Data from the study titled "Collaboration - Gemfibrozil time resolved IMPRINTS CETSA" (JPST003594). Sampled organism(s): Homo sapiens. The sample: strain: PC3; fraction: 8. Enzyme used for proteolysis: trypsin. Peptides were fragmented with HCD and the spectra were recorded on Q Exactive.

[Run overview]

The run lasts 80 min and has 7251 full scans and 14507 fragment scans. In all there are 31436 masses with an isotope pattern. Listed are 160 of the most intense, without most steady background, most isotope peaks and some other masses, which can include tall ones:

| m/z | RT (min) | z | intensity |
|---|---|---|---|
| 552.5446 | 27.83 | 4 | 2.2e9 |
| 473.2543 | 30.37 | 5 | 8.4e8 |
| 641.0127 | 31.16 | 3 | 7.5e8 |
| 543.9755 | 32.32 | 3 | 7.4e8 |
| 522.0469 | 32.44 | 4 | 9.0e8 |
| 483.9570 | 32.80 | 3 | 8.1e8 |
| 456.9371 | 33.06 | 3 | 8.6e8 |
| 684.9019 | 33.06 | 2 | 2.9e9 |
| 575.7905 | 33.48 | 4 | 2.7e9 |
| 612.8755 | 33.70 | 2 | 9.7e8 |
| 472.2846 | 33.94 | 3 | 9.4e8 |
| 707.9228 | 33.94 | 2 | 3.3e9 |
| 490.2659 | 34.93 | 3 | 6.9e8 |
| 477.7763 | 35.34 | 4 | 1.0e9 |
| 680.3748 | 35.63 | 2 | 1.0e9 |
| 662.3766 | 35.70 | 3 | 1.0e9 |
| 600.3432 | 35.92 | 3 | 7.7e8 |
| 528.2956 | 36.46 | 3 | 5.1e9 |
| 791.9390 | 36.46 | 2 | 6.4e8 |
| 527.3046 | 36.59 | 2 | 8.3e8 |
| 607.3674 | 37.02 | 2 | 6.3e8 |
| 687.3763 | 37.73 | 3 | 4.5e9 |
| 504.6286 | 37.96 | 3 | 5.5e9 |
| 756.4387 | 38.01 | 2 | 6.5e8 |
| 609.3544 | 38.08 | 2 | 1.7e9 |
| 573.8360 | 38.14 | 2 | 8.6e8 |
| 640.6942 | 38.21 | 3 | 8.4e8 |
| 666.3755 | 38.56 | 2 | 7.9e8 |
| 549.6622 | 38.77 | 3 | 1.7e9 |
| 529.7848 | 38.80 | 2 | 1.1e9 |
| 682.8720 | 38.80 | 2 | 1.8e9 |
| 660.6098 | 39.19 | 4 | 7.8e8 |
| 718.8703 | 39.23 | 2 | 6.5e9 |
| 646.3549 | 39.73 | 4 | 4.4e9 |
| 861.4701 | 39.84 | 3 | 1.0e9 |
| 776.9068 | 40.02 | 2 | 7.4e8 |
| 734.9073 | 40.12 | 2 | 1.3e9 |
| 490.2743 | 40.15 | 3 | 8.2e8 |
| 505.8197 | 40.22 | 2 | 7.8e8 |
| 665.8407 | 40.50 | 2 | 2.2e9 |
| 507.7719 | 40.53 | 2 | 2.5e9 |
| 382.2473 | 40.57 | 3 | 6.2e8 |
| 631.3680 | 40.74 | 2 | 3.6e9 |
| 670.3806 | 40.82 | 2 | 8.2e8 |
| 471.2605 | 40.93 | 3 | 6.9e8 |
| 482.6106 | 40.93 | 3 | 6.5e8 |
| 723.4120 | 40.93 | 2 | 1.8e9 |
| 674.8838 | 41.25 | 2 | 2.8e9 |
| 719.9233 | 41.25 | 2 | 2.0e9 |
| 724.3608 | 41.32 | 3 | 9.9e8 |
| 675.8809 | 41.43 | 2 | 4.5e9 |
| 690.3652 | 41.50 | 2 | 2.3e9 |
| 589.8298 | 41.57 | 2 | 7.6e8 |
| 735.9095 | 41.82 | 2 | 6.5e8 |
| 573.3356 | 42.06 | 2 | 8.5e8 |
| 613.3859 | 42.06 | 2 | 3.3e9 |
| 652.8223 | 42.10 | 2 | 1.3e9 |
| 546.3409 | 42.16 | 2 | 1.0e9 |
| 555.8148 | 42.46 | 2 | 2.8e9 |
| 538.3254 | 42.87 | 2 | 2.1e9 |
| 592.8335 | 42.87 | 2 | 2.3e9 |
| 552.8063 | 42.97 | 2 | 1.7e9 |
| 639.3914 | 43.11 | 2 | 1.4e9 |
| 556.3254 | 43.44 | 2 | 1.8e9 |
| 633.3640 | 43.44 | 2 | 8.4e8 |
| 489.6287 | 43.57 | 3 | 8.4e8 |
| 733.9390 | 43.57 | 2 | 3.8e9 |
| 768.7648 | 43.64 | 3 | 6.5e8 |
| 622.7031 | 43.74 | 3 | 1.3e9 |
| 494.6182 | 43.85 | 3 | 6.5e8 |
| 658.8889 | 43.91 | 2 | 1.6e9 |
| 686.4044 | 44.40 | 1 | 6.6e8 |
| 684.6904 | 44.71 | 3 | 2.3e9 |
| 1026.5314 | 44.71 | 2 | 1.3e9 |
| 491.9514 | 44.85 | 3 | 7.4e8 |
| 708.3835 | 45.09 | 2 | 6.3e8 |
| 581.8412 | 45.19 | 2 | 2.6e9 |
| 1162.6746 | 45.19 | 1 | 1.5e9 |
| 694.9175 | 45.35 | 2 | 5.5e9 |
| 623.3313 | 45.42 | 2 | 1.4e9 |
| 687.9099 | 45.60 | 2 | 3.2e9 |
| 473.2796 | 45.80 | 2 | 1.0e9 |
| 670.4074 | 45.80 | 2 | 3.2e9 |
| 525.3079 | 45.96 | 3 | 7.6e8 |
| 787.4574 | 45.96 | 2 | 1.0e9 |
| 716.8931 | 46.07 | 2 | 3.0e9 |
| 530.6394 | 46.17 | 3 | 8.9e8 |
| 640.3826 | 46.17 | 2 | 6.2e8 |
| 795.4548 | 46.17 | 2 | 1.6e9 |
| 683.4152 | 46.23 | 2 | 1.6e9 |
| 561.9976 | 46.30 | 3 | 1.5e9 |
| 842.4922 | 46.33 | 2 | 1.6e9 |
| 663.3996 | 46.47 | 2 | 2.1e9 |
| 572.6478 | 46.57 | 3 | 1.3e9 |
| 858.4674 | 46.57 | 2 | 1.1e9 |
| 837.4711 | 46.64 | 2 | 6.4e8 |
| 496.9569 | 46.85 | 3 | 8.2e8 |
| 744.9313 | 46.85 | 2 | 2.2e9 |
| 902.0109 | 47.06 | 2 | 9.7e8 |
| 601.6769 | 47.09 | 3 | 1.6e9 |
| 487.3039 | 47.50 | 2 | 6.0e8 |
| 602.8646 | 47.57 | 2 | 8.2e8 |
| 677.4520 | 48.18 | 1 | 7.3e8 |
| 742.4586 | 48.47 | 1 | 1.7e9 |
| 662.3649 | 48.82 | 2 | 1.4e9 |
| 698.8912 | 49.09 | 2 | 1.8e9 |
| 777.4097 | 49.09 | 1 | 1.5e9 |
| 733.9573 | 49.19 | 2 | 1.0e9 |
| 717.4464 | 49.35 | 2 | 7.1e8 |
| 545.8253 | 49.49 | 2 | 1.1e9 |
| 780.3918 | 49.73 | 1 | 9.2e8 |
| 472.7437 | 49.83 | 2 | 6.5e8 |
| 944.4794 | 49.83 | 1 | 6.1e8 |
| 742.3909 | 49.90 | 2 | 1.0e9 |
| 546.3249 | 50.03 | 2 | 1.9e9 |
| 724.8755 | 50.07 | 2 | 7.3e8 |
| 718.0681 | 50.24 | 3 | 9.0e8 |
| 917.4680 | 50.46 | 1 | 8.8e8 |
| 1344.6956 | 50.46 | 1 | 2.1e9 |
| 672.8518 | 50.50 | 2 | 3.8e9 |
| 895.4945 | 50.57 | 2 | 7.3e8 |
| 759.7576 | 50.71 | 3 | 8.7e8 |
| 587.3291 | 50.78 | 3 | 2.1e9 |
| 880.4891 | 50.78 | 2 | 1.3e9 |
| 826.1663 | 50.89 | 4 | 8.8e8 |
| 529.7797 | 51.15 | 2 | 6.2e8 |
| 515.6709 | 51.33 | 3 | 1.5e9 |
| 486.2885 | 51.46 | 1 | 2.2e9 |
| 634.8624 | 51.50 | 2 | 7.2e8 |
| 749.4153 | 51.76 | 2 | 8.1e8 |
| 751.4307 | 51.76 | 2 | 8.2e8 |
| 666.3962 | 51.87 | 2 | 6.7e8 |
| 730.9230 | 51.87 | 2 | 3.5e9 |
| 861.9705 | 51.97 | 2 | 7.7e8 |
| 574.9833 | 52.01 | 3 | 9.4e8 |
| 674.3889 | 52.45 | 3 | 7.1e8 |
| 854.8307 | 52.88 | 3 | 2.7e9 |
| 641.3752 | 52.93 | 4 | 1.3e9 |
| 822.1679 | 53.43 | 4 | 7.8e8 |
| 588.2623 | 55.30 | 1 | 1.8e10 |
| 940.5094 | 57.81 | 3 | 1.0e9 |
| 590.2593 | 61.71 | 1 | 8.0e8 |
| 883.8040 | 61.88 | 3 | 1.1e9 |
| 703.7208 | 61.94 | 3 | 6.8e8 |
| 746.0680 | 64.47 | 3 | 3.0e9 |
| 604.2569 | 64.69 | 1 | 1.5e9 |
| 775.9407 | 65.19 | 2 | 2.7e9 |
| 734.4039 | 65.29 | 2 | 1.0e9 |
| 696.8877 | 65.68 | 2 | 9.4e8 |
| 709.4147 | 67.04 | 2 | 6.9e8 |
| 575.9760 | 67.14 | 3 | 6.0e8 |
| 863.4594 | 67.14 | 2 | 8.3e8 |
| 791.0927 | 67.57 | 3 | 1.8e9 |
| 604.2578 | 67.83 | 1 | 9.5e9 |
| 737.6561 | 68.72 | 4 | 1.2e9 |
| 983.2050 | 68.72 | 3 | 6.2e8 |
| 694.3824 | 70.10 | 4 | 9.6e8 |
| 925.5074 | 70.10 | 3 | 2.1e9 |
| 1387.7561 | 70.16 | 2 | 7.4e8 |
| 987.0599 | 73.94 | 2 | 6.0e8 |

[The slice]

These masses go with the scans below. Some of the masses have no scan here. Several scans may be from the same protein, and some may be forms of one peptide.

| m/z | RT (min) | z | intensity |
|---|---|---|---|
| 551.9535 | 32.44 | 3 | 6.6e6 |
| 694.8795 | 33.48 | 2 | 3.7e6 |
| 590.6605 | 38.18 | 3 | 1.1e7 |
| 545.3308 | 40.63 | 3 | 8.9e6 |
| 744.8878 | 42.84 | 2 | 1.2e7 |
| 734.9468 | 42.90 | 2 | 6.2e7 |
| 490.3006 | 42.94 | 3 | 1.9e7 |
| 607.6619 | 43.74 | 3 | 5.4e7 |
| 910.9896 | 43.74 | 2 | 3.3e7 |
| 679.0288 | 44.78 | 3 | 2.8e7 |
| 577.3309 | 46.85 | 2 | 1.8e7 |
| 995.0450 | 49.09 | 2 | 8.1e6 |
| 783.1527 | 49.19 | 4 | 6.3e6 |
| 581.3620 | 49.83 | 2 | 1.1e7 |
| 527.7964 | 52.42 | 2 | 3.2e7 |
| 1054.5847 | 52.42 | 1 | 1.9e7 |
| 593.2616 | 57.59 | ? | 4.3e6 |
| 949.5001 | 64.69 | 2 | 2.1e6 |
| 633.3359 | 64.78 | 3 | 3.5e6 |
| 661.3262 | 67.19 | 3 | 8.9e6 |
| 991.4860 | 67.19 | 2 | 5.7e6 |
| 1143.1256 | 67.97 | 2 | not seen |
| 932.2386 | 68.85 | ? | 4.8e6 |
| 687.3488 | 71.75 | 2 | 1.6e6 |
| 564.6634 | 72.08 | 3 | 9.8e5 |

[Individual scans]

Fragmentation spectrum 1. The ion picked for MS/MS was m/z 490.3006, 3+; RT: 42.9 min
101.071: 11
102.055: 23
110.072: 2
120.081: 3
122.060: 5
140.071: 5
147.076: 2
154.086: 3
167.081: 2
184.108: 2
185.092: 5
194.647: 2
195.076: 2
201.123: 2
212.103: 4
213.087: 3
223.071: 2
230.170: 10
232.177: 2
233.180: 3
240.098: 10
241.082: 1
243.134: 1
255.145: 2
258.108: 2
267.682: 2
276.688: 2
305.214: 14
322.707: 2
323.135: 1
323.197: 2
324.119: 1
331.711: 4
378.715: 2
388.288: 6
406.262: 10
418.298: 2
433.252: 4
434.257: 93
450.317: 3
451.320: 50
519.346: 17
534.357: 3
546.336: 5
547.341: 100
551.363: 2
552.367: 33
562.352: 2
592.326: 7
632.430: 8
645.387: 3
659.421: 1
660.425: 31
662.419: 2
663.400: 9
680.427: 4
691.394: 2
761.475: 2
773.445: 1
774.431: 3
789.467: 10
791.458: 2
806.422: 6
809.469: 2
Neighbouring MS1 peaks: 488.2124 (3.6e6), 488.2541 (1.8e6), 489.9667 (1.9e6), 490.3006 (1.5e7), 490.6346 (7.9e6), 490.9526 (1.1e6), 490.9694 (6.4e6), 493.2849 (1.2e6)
Suggested sequence: [TMTpro]-ELIEQTK[TMTpro]
P(correct): 0.99
From: Thimet oligopeptidase (THOP1, P52888)
Identified fragments: 101.071 = imm Q, 102.055 = imm E, 240.098 = internal EQ-H2O, 243.134 = internal IE, 258.108 = internal EQ, 267.682 = y2-H2O 2+, 276.688 = y2 2+, 305.214 = intact tag, 331.711 = y3-H2O 2+, 406.262 = a1, 434.257 = b1, 451.320 = y1, 519.346 = a2, 534.357 = y2-H2O, 547.341 = b2, 552.367 = y2, 632.430 = a3, 660.425 = b3, 662.419 = y3-H2O, 663.400 = y3-NH3, 680.427 = y3, 761.475 = a4, 789.467 = b4, 791.458 = y4-H2O, 809.469 = y4

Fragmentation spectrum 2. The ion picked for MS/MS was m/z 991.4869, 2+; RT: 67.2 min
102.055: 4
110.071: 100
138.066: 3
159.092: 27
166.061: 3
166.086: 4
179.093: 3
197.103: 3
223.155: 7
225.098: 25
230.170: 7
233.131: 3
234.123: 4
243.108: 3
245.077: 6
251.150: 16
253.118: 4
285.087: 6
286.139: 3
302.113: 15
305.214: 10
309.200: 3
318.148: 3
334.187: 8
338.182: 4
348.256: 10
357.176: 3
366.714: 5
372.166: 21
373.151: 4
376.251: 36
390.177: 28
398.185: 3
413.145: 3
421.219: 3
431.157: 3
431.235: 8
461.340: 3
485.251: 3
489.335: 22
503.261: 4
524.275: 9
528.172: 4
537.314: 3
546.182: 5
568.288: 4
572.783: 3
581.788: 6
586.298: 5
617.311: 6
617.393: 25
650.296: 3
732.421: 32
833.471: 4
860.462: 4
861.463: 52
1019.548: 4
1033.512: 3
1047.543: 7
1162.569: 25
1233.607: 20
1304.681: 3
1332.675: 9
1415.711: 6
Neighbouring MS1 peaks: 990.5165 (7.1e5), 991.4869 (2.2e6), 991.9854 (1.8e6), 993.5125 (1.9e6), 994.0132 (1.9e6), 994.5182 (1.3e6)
Suggested sequence: [TMTpro]-ALQDEWDAVM[Oxidation]LHSF
P(correct): 0.99
From: Pre-mRNA-processing factor 19 (PRPF19, Q9UMS4)
Identified fragments: 102.055 = imm E, 110.071 = imm H, 159.092 = imm W, 166.086 = y1, 197.103 = internal HS-CO, 223.155 = internal LH-CO, 225.098 = internal HS, 245.077 = internal DE, 251.150 = internal LH, 253.118 = y2, 286.139 = internal DAV, 302.113 = internal WD, 305.214 = intact tag, 318.148 = internal AVM[Oxidation], 338.182 = internal LHS, 348.256 = a1, 357.176 = internal LQD, 372.166 = y3-H2O, 373.151 = internal WDA, 376.251 = b1, 390.177 = y3, 398.185 = internal M[Oxidation]LH, 413.145 = internal DEW-H2O, 431.157 = internal DEW, 431.235 = internal AVM[Oxidation]L, 461.340 = a2, 485.251 = y4-H2O, 489.335 = b2, 503.261 = y4, 546.182 = internal DEWD, 586.298 = y5-CH4SO, 617.393 = b3, 650.296 = y5, 732.421 = b4, 833.471 = a5, 861.463 = b5, 1019.548 = a6, 1047.543 = b6, 1162.569 = b7, 1233.607 = b8, 1304.681 = a9, 1332.675 = b9, 1415.711 = b10-CH4SO

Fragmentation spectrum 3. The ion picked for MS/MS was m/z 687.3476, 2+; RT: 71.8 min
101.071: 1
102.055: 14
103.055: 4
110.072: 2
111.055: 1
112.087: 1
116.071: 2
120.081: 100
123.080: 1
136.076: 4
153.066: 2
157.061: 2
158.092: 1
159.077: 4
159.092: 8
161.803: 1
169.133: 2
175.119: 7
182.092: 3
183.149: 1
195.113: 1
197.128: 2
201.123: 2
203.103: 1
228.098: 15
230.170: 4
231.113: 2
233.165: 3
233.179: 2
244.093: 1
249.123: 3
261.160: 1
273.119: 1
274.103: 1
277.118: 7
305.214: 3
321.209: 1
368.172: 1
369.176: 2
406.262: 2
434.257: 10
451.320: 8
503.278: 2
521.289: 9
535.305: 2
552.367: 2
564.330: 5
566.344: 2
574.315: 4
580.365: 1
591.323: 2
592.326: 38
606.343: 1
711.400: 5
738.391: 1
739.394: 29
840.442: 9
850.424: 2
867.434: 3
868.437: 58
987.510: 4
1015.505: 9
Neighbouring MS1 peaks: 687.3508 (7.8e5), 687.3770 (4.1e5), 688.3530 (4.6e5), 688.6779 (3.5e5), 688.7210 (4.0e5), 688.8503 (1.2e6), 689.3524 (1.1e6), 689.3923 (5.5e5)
Suggested sequence: unassigned

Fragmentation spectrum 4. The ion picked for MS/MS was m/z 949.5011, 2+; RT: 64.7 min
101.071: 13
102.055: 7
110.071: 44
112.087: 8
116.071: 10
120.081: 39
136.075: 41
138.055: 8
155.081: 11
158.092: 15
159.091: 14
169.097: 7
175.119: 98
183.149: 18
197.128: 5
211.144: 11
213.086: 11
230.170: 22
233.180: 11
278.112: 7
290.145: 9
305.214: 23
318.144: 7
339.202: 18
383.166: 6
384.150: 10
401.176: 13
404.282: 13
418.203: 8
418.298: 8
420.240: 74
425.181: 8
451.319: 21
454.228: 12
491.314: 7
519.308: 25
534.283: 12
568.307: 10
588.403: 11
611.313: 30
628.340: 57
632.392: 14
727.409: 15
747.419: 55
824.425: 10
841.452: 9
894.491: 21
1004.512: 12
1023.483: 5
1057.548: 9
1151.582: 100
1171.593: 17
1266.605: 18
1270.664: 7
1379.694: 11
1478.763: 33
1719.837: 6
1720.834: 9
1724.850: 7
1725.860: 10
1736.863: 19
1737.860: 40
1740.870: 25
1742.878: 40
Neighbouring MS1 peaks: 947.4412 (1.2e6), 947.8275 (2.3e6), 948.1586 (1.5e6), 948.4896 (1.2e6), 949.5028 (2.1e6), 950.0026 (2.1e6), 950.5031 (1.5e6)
Suggested sequence: [TMTpro]-DVLDFYNVPIQDR
P(correct): 0.99
From: Large ribosomal subunit protein mL50 (MRPL50, Q8N5N7)
Identified fragments: 101.071 = imm Q, 112.087 = imm R-NH3, 120.081 = imm F, 136.075 = imm Y, 158.092 = y1-NH3, 175.119 = y1, 183.149 = internal PI-CO, 197.128 = internal VP, 211.144 = internal PI, 278.112 = internal YN, 290.145 = y2, 305.214 = intact tag, 339.202 = internal PIQ, 401.176 = y3-NH3, 418.203 = y3, 420.240 = b1, 425.181 = internal FYN, 454.228 = internal PIQD, 491.314 = a2, 519.308 = b2, 611.313 = y5-NH3, 628.340 = y5, 632.392 = b3, 727.409 = y6, 747.419 = b4, 824.425 = y7-NH3, 841.452 = y7, 894.491 = b5, 1004.512 = y8, 1057.548 = b6, 1151.582 = y9, 1171.593 = b7, 1266.605 = y10, 1270.664 = b8, 1379.694 = y11, 1478.763 = y12

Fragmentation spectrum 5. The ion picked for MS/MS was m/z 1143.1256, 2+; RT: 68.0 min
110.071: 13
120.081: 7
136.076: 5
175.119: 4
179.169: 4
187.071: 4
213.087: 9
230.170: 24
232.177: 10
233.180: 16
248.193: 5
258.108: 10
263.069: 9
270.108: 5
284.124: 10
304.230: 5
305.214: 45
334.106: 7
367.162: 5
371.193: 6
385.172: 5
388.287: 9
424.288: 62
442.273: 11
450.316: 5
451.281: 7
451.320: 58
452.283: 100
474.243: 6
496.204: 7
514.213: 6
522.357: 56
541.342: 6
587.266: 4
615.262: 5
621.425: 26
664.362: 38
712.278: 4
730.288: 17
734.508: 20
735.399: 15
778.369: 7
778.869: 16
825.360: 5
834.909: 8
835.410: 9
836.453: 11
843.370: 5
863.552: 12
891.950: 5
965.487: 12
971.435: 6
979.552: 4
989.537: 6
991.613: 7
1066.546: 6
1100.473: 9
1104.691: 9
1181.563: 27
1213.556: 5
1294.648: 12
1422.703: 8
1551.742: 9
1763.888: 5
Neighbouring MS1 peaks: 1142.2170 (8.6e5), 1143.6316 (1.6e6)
Suggested sequence: [TMTpro]-FPDATETDLQELVAK[TMTpro]
P(correct): 0.99
From: Vitamin D-binding protein (GC, Q3MHN5, Bos taurus), a common contaminant
Identified fragments: 120.081 = imm F, 187.071 = internal DA, 213.087 = internal PD, 258.108 = internal QE, 284.124 = internal PDA, 305.214 = intact tag, 371.193 = internal LQE, 385.172 = internal PDAT, 424.288 = a1, 451.320 = y1, 452.283 = b1, 514.213 = internal PDATE, 522.357 = y2, 615.262 = internal PDATET, 621.425 = y3, 664.362 = b3, 734.508 = y4, 735.399 = b4, 836.453 = b5, 863.552 = y5, 965.487 = b6, 991.613 = y6, 1066.546 = b7, 1104.691 = y7, 1181.563 = b8, 1294.648 = b9, 1422.703 = b10, 1551.742 = b11, 1763.888 = b13

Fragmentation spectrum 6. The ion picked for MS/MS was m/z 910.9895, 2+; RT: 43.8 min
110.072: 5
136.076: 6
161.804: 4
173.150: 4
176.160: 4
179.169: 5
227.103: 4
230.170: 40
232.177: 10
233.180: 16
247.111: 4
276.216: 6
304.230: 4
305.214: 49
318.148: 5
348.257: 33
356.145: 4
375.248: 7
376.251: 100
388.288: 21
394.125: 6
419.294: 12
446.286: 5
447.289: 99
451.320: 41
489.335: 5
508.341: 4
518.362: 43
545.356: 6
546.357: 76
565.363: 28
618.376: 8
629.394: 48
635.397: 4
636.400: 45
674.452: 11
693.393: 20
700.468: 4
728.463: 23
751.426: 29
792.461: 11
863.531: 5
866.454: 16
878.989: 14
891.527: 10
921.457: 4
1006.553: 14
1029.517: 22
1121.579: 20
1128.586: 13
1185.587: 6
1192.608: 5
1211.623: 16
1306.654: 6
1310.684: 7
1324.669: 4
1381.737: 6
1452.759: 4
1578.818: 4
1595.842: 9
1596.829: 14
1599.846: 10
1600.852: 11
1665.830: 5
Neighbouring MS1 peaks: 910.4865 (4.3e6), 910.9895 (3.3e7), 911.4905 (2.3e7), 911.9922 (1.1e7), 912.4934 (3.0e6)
Suggested sequence: [TMTpro]-AAVM[Oxidation]VYDDANK[TMTpro]
P(correct): 0.99
From: Protein enabled homolog (ENAH, Q8N8S7)
Identified fragments: 136.076 = imm Y, 247.111 = internal VM[Oxidation], 305.214 = intact tag, 318.148 = internal AVM[Oxidation], 348.257 = a1, 376.251 = b1, 394.125 = internal YDD, 419.294 = a2, 447.289 = b2, 451.320 = y1, 518.362 = a3, 546.357 = b3, 565.363 = y2, 629.394 = b4-CH4SO, 636.400 = y3, 693.393 = b4, 728.463 = b5-CH4SO, 751.426 = y4, 792.461 = b5, 866.454 = y5, 878.989 = parent-CH4SO 2+, 891.527 = b6-CH4SO, 1006.553 = b7-CH4SO, 1029.517 = y6, 1121.579 = b8-CH4SO, 1128.586 = y7, 1185.587 = b8, 1211.623 = y8-CH4SO, 1306.654 = b10-CH4SO, 1310.684 = y9-CH4SO, 1381.737 = y10-CH4SO

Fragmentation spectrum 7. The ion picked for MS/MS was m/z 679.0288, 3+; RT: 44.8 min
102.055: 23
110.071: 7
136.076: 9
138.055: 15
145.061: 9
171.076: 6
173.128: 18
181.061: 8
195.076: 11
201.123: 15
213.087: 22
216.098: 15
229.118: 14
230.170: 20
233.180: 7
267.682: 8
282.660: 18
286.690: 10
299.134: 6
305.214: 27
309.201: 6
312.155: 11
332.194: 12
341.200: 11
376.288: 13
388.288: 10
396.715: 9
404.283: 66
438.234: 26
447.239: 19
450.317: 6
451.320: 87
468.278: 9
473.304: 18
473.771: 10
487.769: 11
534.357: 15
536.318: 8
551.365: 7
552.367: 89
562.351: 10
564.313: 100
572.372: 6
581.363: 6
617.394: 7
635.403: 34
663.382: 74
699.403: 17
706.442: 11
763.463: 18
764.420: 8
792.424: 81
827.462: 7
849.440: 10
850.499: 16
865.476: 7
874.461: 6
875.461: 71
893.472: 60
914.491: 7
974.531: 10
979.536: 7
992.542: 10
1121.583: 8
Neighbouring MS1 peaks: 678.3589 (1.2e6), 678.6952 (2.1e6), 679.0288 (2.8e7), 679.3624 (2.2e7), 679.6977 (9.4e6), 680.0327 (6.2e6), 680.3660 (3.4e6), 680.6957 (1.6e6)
Suggested sequence: [TMTpro]-VC[Carbamidomethyl]VETVESGAM[Oxidation]TK[TMTpro]
P(correct): 0.99
From: Isocitrate dehydrogenase [NADP], mitochondrial (IDH2, P48735)
Identified fragments: 102.055 = imm E, 145.061 = internal SG, 173.128 = internal TV-CO, 201.123 = internal TV, 216.098 = internal SGA, 229.118 = internal VE, 267.682 = y2-H2O 2+, 305.214 = intact tag, 341.200 = y3-H2O 2+, 376.288 = a1, 404.283 = b1, 451.320 = y1, 534.357 = y2-H2O, 536.318 = a2, 552.367 = y2, 564.313 = b2, 635.403 = y3-CH4SO, 663.382 = b3, 699.403 = y3, 706.442 = y4-CH4SO, 763.463 = y5-CH4SO, 792.424 = b4, 827.462 = y5, 850.499 = y6-CH4SO, 865.476 = a5, 875.461 = b5-H2O, 893.472 = b5, 914.491 = y6, 974.531 = b6-H2O, 979.536 = y7-CH4SO, 992.542 = b6, 1121.583 = b7

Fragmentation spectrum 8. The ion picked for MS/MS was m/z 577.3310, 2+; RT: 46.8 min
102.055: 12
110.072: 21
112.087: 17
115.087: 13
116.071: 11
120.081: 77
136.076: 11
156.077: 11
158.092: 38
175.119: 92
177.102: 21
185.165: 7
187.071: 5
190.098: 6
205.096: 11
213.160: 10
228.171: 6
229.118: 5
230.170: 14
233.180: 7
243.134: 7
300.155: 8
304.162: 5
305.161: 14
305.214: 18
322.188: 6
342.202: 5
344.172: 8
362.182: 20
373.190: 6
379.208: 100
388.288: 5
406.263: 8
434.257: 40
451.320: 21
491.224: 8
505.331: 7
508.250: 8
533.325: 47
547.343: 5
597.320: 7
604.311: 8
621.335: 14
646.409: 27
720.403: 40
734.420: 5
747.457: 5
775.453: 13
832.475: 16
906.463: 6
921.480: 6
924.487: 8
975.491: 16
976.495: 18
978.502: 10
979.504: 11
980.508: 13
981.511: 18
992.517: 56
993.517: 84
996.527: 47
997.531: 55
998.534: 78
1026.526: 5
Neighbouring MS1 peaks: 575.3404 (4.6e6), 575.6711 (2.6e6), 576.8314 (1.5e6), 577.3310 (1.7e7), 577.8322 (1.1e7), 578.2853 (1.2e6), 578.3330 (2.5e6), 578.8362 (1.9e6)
Suggested sequence: [TMTpro]-EVLEGFR
P(correct): 0.99
From: Transforming acidic coiled-coil-containing protein 2 (TACC2, O95359)
Identified fragments: 102.055 = imm E, 112.087 = imm R-NH3, 120.081 = imm F, 158.092 = y1-NH3, 175.119 = y1, 177.102 = internal GF-CO, 185.165 = internal VL-CO, 187.071 = internal EG, 205.096 = internal GF, 213.160 = internal VL, 243.134 = internal LE, 300.155 = internal LEG, 305.161 = y2-NH3, 305.214 = intact tag, 322.188 = y2, 342.202 = internal VLE, 362.182 = y3-NH3, 379.208 = y3, 406.263 = a1, 434.257 = b1, 491.224 = y4-NH3, 505.331 = a2, 508.250 = y4, 533.325 = b2, 604.311 = y5-NH3, 621.335 = y5, 646.409 = b3, 720.403 = y6, 747.457 = a4, 775.453 = b4, 832.475 = b5

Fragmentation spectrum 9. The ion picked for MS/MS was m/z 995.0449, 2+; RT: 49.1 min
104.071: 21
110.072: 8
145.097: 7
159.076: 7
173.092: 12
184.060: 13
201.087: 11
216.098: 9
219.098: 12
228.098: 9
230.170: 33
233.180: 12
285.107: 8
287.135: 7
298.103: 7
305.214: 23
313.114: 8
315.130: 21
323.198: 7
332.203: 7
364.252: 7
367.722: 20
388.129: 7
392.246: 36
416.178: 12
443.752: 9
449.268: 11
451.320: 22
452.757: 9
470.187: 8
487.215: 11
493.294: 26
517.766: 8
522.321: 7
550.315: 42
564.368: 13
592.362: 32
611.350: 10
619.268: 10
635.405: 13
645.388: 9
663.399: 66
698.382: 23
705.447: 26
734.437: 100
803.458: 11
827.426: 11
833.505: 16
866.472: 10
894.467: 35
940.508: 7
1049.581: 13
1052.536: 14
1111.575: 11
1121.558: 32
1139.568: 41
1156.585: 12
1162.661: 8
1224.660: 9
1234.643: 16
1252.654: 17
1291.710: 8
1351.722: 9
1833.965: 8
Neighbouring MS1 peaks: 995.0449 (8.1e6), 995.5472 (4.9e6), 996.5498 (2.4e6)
Suggested sequence: [TMTpro]-STVLQSELESC[Carbamidomethyl]K[TMTpro]
P(correct): 0.99
From: Geranylgeranyl transferase type-2 subunit alpha (RABGGTA, Q92696)
Identified fragments: 305.214 = intact tag, 364.252 = a1, 392.246 = b1, 451.320 = y1, 493.294 = b2, 564.368 = a3, 592.362 = b3, 611.350 = y2, 698.382 = y3, 705.447 = b4, 827.426 = y4, 833.505 = b5, 940.508 = y5, 1049.581 = b7, 1156.585 = y7, 1162.661 = b8, 1291.710 = b9

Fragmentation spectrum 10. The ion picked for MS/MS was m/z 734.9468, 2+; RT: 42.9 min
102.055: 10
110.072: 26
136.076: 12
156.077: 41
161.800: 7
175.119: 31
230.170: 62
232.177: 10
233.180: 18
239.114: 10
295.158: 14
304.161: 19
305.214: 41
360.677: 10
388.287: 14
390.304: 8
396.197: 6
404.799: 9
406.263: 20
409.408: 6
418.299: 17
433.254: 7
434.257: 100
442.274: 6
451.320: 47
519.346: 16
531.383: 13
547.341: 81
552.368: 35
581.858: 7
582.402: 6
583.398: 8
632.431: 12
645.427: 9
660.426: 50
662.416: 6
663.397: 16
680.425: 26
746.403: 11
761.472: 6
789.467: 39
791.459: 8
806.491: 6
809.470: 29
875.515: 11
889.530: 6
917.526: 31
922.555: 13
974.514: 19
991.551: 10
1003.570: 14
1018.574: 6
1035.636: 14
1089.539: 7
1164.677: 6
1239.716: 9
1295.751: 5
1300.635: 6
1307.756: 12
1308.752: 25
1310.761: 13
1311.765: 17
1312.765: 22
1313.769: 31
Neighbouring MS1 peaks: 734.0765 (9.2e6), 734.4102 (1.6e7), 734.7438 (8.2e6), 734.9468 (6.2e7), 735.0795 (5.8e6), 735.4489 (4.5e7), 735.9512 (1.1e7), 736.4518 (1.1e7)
The same neutral mass as scan 1, at another charge and at about the same time. Shared peaks include that scan's b1, b2, b3, b4, y1, y2, y3 and y4.
Suggested sequence: [TMTpro]-ELIEQTK[TMTpro]
P(correct): 0.99
From: Thimet oligopeptidase (THOP1, P52888)
Identified fragments: 102.055 = imm E, 305.214 = intact tag, 406.263 = a1, 434.257 = b1, 451.320 = y1, 519.346 = a2, 547.341 = b2, 552.368 = y2, 632.431 = a3, 660.426 = b3, 662.416 = y3-H2O, 663.397 = y3-NH3, 680.425 = y3, 761.472 = a4, 789.467 = b4, 791.459 = y4-H2O, 809.470 = y4, 889.530 = a5, 917.526 = b5, 922.555 = y5, 1018.574 = b6, 1035.636 = y6

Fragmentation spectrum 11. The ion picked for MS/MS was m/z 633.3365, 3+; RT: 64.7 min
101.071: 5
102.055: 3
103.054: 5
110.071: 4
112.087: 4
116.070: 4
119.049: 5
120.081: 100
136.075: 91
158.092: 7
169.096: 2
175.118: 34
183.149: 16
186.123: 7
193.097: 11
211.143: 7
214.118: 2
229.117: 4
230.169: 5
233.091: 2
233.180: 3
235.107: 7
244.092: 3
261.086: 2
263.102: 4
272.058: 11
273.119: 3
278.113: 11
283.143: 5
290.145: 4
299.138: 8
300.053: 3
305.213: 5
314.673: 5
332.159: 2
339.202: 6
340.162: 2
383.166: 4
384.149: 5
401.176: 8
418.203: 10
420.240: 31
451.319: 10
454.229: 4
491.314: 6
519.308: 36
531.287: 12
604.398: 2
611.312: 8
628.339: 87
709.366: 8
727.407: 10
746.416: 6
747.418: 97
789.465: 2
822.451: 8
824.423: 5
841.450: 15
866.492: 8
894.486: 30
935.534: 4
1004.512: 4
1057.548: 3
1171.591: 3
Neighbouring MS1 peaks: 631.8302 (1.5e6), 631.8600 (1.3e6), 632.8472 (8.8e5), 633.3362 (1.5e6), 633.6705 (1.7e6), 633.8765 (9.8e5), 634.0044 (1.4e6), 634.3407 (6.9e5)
Same neutral mass as scan 4, in a different charge state and at about the same time. Shared peaks include that scan's b7, y1, y2, y3, y5, y6, y7 and y8.
Suggested sequence: [TMTpro]-DVLDFYNVPIQDR
P(correct): 0.99
From: Large ribosomal subunit protein mL50 (MRPL50, Q8N5N7)
Identified fragments: 101.071 = imm Q, 112.087 = imm R-NH3, 120.081 = imm F, 136.075 = imm Y, 158.092 = y1-NH3, 175.118 = y1, 183.149 = internal PI-CO, 186.123 = internal NV-CO, 211.143 = internal PI, 214.118 = internal NV, 229.117 = internal LD, 235.107 = internal DF-CO, 244.092 = internal QD, 263.102 = internal DF, 273.119 = y2-NH3, 278.113 = internal YN, 290.145 = y2, 305.213 = intact tag, 314.673 = y5 2+, 339.202 = internal PIQ, 401.176 = y3-NH3, 418.203 = y3, 420.240 = b1, 454.229 = internal PIQD, 491.314 = a2, 519.308 = b2, 531.287 = y4, 604.398 = a3, 611.312 = y5-NH3, 628.339 = y5, 727.407 = y6, 747.418 = b4, 824.423 = y7-NH3, 841.450 = y7, 866.492 = a5, 894.486 = b5, 1004.512 = y8, 1057.548 = b6, 1171.591 = b7

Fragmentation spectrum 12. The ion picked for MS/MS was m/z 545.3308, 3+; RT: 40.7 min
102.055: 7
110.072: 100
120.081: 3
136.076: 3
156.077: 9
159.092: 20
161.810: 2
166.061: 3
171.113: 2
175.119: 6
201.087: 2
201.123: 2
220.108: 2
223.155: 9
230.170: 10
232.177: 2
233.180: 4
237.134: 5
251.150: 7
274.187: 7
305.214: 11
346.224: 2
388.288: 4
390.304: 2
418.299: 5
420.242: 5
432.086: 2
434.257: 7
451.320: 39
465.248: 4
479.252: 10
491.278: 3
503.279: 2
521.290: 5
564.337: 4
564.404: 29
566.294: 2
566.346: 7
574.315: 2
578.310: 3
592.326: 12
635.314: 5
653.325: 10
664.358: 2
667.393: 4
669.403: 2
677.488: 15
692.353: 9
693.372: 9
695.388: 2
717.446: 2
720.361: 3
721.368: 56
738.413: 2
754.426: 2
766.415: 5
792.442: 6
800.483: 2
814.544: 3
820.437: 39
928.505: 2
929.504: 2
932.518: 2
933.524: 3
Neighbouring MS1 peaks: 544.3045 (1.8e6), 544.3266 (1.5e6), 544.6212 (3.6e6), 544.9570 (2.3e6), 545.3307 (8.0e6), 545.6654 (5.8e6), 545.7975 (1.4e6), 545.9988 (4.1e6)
Suggested sequence: [TMTpro]-ESAEVHLIK[TMTpro]
P(correct): 0.99
From: Coiled-coil domain-containing protein 92 (CCDC92, Q53HC0)
Identified fragments: 102.055 = imm E, 110.072 = imm H, 201.087 = internal AE, 223.155 = internal HL-CO, 237.134 = internal VH, 251.150 = internal HL, 305.214 = intact tag, 434.257 = b1, 451.320 = y1, 479.252 = b6 2+, 503.279 = b2-H2O, 521.290 = b2, 564.337 = a3, 564.404 = y2, 574.315 = b3-H2O, 592.326 = b3, 677.488 = y3, 693.372 = a4, 721.368 = b4, 792.442 = a5, 814.544 = y4, 820.437 = b5

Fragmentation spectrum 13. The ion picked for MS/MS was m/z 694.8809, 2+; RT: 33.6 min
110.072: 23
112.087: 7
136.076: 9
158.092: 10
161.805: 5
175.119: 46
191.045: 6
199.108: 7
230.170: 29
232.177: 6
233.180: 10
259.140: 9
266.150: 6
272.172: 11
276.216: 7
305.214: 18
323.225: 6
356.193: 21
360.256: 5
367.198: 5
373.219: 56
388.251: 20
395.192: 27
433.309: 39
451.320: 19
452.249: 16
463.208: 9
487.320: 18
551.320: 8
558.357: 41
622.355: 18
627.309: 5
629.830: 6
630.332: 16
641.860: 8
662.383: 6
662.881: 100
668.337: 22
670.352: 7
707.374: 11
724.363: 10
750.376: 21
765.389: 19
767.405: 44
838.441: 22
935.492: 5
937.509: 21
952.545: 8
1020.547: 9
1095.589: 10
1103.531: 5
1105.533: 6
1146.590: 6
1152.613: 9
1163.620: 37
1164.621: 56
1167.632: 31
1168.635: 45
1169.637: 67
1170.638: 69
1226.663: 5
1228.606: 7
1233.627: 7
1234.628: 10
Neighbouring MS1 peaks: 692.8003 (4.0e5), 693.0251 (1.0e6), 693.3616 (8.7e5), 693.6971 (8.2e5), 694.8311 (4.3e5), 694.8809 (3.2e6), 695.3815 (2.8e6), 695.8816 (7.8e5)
Suggested sequence: [TMTpro]-M[Oxidation]VAPPAEPTR
P(correct): 0.99
From: LIM domain-binding protein 1 (LDB1, Q86U70) (or a close relative)
Identified fragments: 112.087 = imm R-NH3, 158.092 = y1-NH3, 175.119 = y1, 259.140 = y2-NH3, 266.150 = internal APP, 305.214 = intact tag, 356.193 = y3-NH3, 373.219 = y3, 395.192 = internal PPAE, 452.249 = b1, 487.320 = b2-CH4SO, 551.320 = b2, 558.357 = b3-CH4SO, 622.355 = b3, 662.881 = parent-CH4SO 2+, 670.352 = y6, 750.376 = y7-NH3, 767.405 = y7, 838.441 = y8, 937.509 = y9, 952.545 = b7-CH4SO, 1095.589 = b8-H2O

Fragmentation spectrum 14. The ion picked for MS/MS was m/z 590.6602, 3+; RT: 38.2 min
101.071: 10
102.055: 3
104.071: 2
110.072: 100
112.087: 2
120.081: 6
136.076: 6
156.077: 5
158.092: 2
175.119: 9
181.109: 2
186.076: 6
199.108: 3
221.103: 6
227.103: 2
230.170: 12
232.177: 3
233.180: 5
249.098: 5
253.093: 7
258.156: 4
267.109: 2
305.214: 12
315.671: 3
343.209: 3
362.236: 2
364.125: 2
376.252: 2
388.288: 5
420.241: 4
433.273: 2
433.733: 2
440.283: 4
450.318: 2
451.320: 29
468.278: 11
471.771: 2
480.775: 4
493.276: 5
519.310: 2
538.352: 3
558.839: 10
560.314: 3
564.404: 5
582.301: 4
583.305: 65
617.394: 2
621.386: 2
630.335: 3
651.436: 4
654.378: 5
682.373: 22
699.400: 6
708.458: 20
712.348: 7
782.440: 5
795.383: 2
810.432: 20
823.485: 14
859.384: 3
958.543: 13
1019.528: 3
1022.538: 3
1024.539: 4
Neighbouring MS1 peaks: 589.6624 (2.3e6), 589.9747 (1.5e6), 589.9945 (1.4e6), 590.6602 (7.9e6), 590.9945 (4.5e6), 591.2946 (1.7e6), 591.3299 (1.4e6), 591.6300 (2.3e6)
Suggested sequence: [TMTpro]-YDVQHN[Deamidated]GSLK[TMTpro]
P(correct): 0.99
From: Inositol hexakisphosphate and diphosphoinositol-pentakisphosphate kinase 2 (PPIP5K2, O43314)
Identified fragments: 101.071 = imm Q, 110.072 = imm H, 136.076 = imm Y, 253.093 = internal HN[Deamidated], 305.214 = intact tag, 440.283 = a1, 451.320 = y1, 468.278 = b1, 471.771 = y6-H2O 2+, 480.775 = y6 2+, 564.404 = y2, 583.305 = b2, 651.436 = y3, 654.378 = a3, 682.373 = b3, 708.458 = y4, 782.440 = a4, 810.432 = b4, 823.485 = y5

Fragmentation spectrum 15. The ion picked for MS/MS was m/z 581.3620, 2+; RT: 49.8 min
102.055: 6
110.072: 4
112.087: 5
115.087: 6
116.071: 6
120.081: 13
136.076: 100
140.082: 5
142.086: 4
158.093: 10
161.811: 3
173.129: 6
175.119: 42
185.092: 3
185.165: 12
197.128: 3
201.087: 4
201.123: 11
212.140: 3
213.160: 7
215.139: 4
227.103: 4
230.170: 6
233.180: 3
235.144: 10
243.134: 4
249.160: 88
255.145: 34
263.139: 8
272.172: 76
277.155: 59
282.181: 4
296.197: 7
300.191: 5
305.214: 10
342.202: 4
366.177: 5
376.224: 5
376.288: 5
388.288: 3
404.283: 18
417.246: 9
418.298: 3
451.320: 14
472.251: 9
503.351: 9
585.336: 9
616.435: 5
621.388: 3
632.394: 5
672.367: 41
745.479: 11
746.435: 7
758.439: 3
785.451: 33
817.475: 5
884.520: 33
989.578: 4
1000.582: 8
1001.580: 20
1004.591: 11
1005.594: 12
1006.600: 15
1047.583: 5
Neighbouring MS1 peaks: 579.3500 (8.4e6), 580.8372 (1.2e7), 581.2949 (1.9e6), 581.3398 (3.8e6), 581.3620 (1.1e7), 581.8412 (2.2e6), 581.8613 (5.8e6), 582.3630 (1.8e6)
Suggested sequence: [TMTpro]-VVLELER
P(correct): 0.90
From: N-acylethanolamine-hydrolyzing acid amidase (NAAA, Q02083)
Identified fragments: 102.055 = imm E, 112.087 = imm R-NH3, 158.093 = y1-NH3, 175.119 = y1, 305.214 = intact tag, 376.288 = a1, 404.283 = b1, 417.246 = y3, 503.351 = b2, 616.435 = b3, 745.479 = b4, 758.439 = y6

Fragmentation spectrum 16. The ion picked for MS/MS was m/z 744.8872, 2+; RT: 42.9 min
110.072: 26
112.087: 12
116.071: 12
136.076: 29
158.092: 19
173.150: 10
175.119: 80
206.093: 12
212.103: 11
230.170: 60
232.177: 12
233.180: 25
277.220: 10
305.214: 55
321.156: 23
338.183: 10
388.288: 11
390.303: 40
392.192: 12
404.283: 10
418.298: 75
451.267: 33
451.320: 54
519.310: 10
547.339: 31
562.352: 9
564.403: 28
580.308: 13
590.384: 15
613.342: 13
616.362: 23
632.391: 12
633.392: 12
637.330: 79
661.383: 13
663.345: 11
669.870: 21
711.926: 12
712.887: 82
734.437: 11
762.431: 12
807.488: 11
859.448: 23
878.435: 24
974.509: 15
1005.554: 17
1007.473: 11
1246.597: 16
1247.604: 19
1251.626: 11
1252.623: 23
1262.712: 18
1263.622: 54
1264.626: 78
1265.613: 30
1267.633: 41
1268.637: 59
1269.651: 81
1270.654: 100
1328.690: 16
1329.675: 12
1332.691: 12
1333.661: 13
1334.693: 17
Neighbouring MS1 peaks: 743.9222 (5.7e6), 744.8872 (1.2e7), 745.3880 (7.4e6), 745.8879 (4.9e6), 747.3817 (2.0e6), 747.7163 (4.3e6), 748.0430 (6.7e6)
Suggested sequence: [TMTpro]-LENTM[Oxidation]ELYR
P(correct): 0.99
From: Inositol hexakisphosphate and diphosphoinositol-pentakisphosphate kinase 2 (PPIP5K2, O43314)
Identified fragments: 112.087 = imm R-NH3, 136.076 = imm Y, 158.092 = y1-NH3, 175.119 = y1, 305.214 = intact tag, 321.156 = y2-NH3, 338.183 = y2, 390.303 = a1, 418.298 = b1, 451.267 = y3, 547.339 = b2, 580.308 = y4, 633.392 = a3, 661.383 = b3, 663.345 = y5-CH4SO, 712.887 = parent-CH4SO 2+, 734.437 = a4, 762.431 = b4, 878.435 = y7-CH4SO, 974.509 = b6-CH4SO, 1007.473 = y8-CH4SO

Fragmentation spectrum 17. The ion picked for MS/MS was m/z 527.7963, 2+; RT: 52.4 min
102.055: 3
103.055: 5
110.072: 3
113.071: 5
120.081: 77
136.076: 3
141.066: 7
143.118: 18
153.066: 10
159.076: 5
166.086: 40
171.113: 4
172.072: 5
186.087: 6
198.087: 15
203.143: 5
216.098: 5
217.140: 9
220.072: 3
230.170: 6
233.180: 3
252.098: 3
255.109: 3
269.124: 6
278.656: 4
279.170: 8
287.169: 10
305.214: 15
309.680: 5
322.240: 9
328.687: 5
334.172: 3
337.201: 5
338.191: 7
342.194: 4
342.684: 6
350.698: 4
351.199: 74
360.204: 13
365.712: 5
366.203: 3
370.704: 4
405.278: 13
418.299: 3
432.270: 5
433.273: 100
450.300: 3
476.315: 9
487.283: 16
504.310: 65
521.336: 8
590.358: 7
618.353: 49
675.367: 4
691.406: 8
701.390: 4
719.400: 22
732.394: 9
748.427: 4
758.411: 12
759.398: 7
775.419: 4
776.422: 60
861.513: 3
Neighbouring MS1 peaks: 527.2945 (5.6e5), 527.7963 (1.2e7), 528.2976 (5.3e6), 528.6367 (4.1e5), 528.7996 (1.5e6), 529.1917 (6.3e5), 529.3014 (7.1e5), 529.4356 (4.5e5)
Suggested sequence: [TMTpro]-QANTGLF
P(correct): 0.99
From: Thimet oligopeptidase (THOP1, P52888)
Identified fragments: 120.081 = imm F, 141.066 = internal TG-H2O, 143.118 = internal GL-CO, 159.076 = internal TG, 166.086 = y1, 171.113 = internal GL, 186.087 = internal AN, 198.087 = internal NT-H2O, 216.098 = internal NT, 279.170 = y2, 305.214 = intact tag, 405.278 = a1, 433.273 = b1, 476.315 = a2, 487.283 = b2-NH3, 504.310 = b2, 590.358 = a3, 618.353 = b3, 691.406 = a4, 701.390 = b4-H2O, 719.400 = b4, 748.427 = a5, 758.411 = b5-H2O, 759.398 = b5-NH3, 776.422 = b5

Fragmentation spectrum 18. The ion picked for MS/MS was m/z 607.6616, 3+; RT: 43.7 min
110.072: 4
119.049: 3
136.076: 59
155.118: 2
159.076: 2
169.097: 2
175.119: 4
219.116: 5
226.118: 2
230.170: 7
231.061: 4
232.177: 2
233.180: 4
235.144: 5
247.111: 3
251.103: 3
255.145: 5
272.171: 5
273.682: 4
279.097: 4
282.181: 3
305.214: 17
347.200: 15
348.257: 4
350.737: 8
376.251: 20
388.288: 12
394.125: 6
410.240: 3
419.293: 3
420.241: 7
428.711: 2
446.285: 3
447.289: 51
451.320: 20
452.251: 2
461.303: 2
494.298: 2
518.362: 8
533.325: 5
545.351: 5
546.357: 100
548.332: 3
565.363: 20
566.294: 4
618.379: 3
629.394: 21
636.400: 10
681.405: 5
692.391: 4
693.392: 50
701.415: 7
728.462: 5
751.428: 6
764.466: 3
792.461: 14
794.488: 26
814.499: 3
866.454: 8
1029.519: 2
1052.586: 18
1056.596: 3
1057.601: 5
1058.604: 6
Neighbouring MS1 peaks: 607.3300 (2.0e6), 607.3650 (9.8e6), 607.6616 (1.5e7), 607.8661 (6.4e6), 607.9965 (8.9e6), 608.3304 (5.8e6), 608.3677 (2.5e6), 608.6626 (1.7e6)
The same neutral mass as scan 6, at another charge and at about the same time. The peaks in common include that scan's b4, b5, y1, y2, y3, y4, y5 and y6.
Suggested sequence: [TMTpro]-AAVM[Oxidation]VYDDANK[TMTpro]
P(correct): 0.99
From: Protein enabled homolog (ENAH, Q8N8S7)
Identified fragments: 136.076 = imm Y, 219.116 = internal VM[Oxidation]-CO, 231.061 = internal DD, 247.111 = internal VM[Oxidation], 251.103 = internal YD-CO, 279.097 = internal YD, 305.214 = intact tag, 348.257 = a1, 376.251 = b1, 394.125 = internal YDD, 419.293 = a2, 447.289 = b2, 451.320 = y1, 518.362 = a3, 546.357 = b3, 548.332 = y2-NH3, 565.363 = y2, 629.394 = b4-CH4SO, 636.400 = y3, 693.392 = b4, 728.462 = b5-CH4SO, 751.428 = y4, 764.466 = a5, 792.461 = b5, 866.454 = y5, 1029.519 = y6
Likely also present: [TMTpro]-DLPAIQPR (2+), giving 175.119 = y1, 272.171 = y2, 533.325 = b2, 681.405 = y6, 701.415 = b4, 794.488 = y7, 814.499 = b5

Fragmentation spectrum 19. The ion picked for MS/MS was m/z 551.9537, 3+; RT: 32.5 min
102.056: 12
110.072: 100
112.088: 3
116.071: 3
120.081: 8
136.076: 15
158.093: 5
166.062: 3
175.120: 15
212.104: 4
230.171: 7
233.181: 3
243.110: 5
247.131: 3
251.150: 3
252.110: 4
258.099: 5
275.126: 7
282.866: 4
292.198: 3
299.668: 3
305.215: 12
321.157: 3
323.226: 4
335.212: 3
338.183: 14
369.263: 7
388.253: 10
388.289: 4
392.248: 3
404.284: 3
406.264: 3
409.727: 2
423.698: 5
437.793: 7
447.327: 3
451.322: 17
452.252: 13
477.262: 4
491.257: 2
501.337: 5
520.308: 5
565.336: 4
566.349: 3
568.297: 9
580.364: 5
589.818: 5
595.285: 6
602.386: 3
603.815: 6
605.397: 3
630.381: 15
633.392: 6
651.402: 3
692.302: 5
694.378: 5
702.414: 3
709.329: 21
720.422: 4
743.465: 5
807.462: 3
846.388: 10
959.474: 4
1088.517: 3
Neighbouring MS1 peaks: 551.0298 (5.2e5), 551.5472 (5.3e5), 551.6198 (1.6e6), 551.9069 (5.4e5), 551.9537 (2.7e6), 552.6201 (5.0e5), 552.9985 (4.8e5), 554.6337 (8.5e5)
Suggested sequence: [TMTpro]-M[Oxidation]IELHNQEYR via the M+1 peak
P(correct): 0.99
From: Procathepsin L (CTSL, P07711)
Identified fragments: 102.056 = imm E, 110.072 = imm H, 112.088 = imm R-NH3, 136.076 = imm Y, 158.093 = y1-NH3, 175.120 = y1, 243.110 = internal NQ, 251.150 = internal LH, 252.110 = internal HN, 305.215 = intact tag, 321.157 = y2-NH3, 338.183 = y2, 423.698 = y6 2+, 452.252 = b1, 501.337 = b2-CH4SO, 565.336 = b2, 595.285 = y4, 630.381 = b3-CH4SO, 692.302 = y5-NH3, 694.378 = b3, 709.329 = y5, 743.465 = b4-CH4SO, 807.462 = b4, 846.388 = y6, 959.474 = y7, 1088.517 = y8

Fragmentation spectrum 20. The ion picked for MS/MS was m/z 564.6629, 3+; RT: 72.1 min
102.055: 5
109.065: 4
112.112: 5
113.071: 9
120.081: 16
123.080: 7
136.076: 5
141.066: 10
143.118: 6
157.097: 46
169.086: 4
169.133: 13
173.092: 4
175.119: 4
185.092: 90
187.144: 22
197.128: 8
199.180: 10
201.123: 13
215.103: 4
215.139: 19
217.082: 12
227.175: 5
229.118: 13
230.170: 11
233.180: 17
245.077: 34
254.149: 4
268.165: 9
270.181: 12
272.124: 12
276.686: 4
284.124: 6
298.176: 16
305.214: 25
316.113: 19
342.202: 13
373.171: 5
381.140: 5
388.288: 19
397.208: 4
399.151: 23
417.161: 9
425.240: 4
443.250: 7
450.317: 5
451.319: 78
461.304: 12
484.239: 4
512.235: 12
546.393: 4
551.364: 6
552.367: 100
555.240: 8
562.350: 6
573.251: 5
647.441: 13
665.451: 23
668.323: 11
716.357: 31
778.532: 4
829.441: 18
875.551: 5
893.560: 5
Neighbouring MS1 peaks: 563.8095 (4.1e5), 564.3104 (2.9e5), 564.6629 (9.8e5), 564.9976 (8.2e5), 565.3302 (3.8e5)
Suggested sequence: GVDEATIIDILTK[TMTpro]
P(correct): 0.99
From: Annexin A1 (ANXA1, P04083)
Identified fragments: 102.055 = imm E, 157.097 = b2, 272.124 = b3, 276.686 = y2 2+, 305.214 = intact tag, 316.113 = internal DEA, 342.202 = internal IID, 417.161 = internal DEAT, 443.250 = internal TIID, 451.319 = y1, 551.364 = y7-H2O 2+, 552.367 = y2, 555.240 = b6-H2O, 573.251 = b6, 647.441 = y3-H2O, 665.451 = y3, 668.323 = b7-H2O, 778.532 = y4, 875.551 = y5-H2O, 893.560 = y5

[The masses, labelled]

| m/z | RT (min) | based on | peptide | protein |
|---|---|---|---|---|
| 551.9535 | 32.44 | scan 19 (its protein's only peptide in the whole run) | [TMTpro]-M[Oxidation]IELHNQEYR via the M+1 peak | CTSL (rests on one peptide) |
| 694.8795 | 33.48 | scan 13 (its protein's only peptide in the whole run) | [TMTpro]-M[Oxidation]VAPPAEPTR | LDB1 (or a close relative) (rests on one peptide) |
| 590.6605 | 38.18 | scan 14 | [TMTpro]-YDVQHN[Deamidated]GSLK[TMTpro] | PPIP5K2 |
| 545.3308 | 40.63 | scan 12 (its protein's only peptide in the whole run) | [TMTpro]-ESAEVHLIK[TMTpro] | CCDC92 (rests on one peptide) |
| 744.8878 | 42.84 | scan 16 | [TMTpro]-LENTM[Oxidation]ELYR | PPIP5K2 |
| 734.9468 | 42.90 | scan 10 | [TMTpro]-ELIEQTK[TMTpro] | THOP1 |
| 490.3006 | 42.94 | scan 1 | [TMTpro]-ELIEQTK[TMTpro] | THOP1 |
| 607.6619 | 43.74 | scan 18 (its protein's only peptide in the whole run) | [TMTpro]-AAVM[Oxidation]VYDDANK[TMTpro] | ENAH (rests on one peptide) |
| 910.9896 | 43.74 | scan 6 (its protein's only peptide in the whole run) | [TMTpro]-AAVM[Oxidation]VYDDANK[TMTpro] | ENAH (rests on one peptide) |
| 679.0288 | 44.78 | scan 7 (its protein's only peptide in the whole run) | [TMTpro]-VC[Carbamidomethyl]VETVESGAM[Oxidation]TK[TMTpro] | IDH2 (rests on one peptide) |
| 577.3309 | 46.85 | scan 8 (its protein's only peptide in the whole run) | [TMTpro]-EVLEGFR | TACC2 (rests on one peptide) |
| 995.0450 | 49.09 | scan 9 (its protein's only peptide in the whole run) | [TMTpro]-STVLQSELESC[Carbamidomethyl]K[TMTpro] | RABGGTA (rests on one peptide) |
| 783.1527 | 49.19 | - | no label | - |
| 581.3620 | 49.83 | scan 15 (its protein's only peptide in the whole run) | [TMTpro]-VVLELER | NAAA (rests on one peptide) |
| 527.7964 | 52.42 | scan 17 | [TMTpro]-QANTGLF | THOP1 |
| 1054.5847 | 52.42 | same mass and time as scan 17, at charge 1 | [TMTpro]-QANTGLF | THOP1 |
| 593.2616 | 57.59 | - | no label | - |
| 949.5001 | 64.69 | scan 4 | [TMTpro]-DVLDFYNVPIQDR | MRPL50 |
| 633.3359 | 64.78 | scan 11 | [TMTpro]-DVLDFYNVPIQDR | MRPL50 |
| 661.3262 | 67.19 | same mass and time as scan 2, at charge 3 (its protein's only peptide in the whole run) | [TMTpro]-ALQDEWDAVM[Oxidation]LHSF | PRPF19 (rests on one peptide) |
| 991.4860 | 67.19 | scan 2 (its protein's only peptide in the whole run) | [TMTpro]-ALQDEWDAVM[Oxidation]LHSF | PRPF19 (rests on one peptide) |
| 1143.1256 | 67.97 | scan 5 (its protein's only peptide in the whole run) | [TMTpro]-FPDATETDLQELVAK[TMTpro] | GC of Bos taurus, a contaminant (rests on one peptide) |
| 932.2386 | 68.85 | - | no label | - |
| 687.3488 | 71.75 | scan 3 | no label | - |
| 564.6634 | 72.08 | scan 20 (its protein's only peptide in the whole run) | GVDEATIIDILTK[TMTpro] | ANXA1 (rests on one peptide) |

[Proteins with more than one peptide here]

- Scans 1, 10 and 17: 2 peptides of Thimet oligopeptidase (THOP1, P52888). These scans cover residues 39-45 and 544-550 of its 689 residues.
- Scans 14 and 16: 2 peptides of Inositol hexakisphosphate and diphosphoinositol-pentakisphosphate kinase 2 (PPIP5K2, O43314). These scans cover residues 732-750 of its 1243 residues.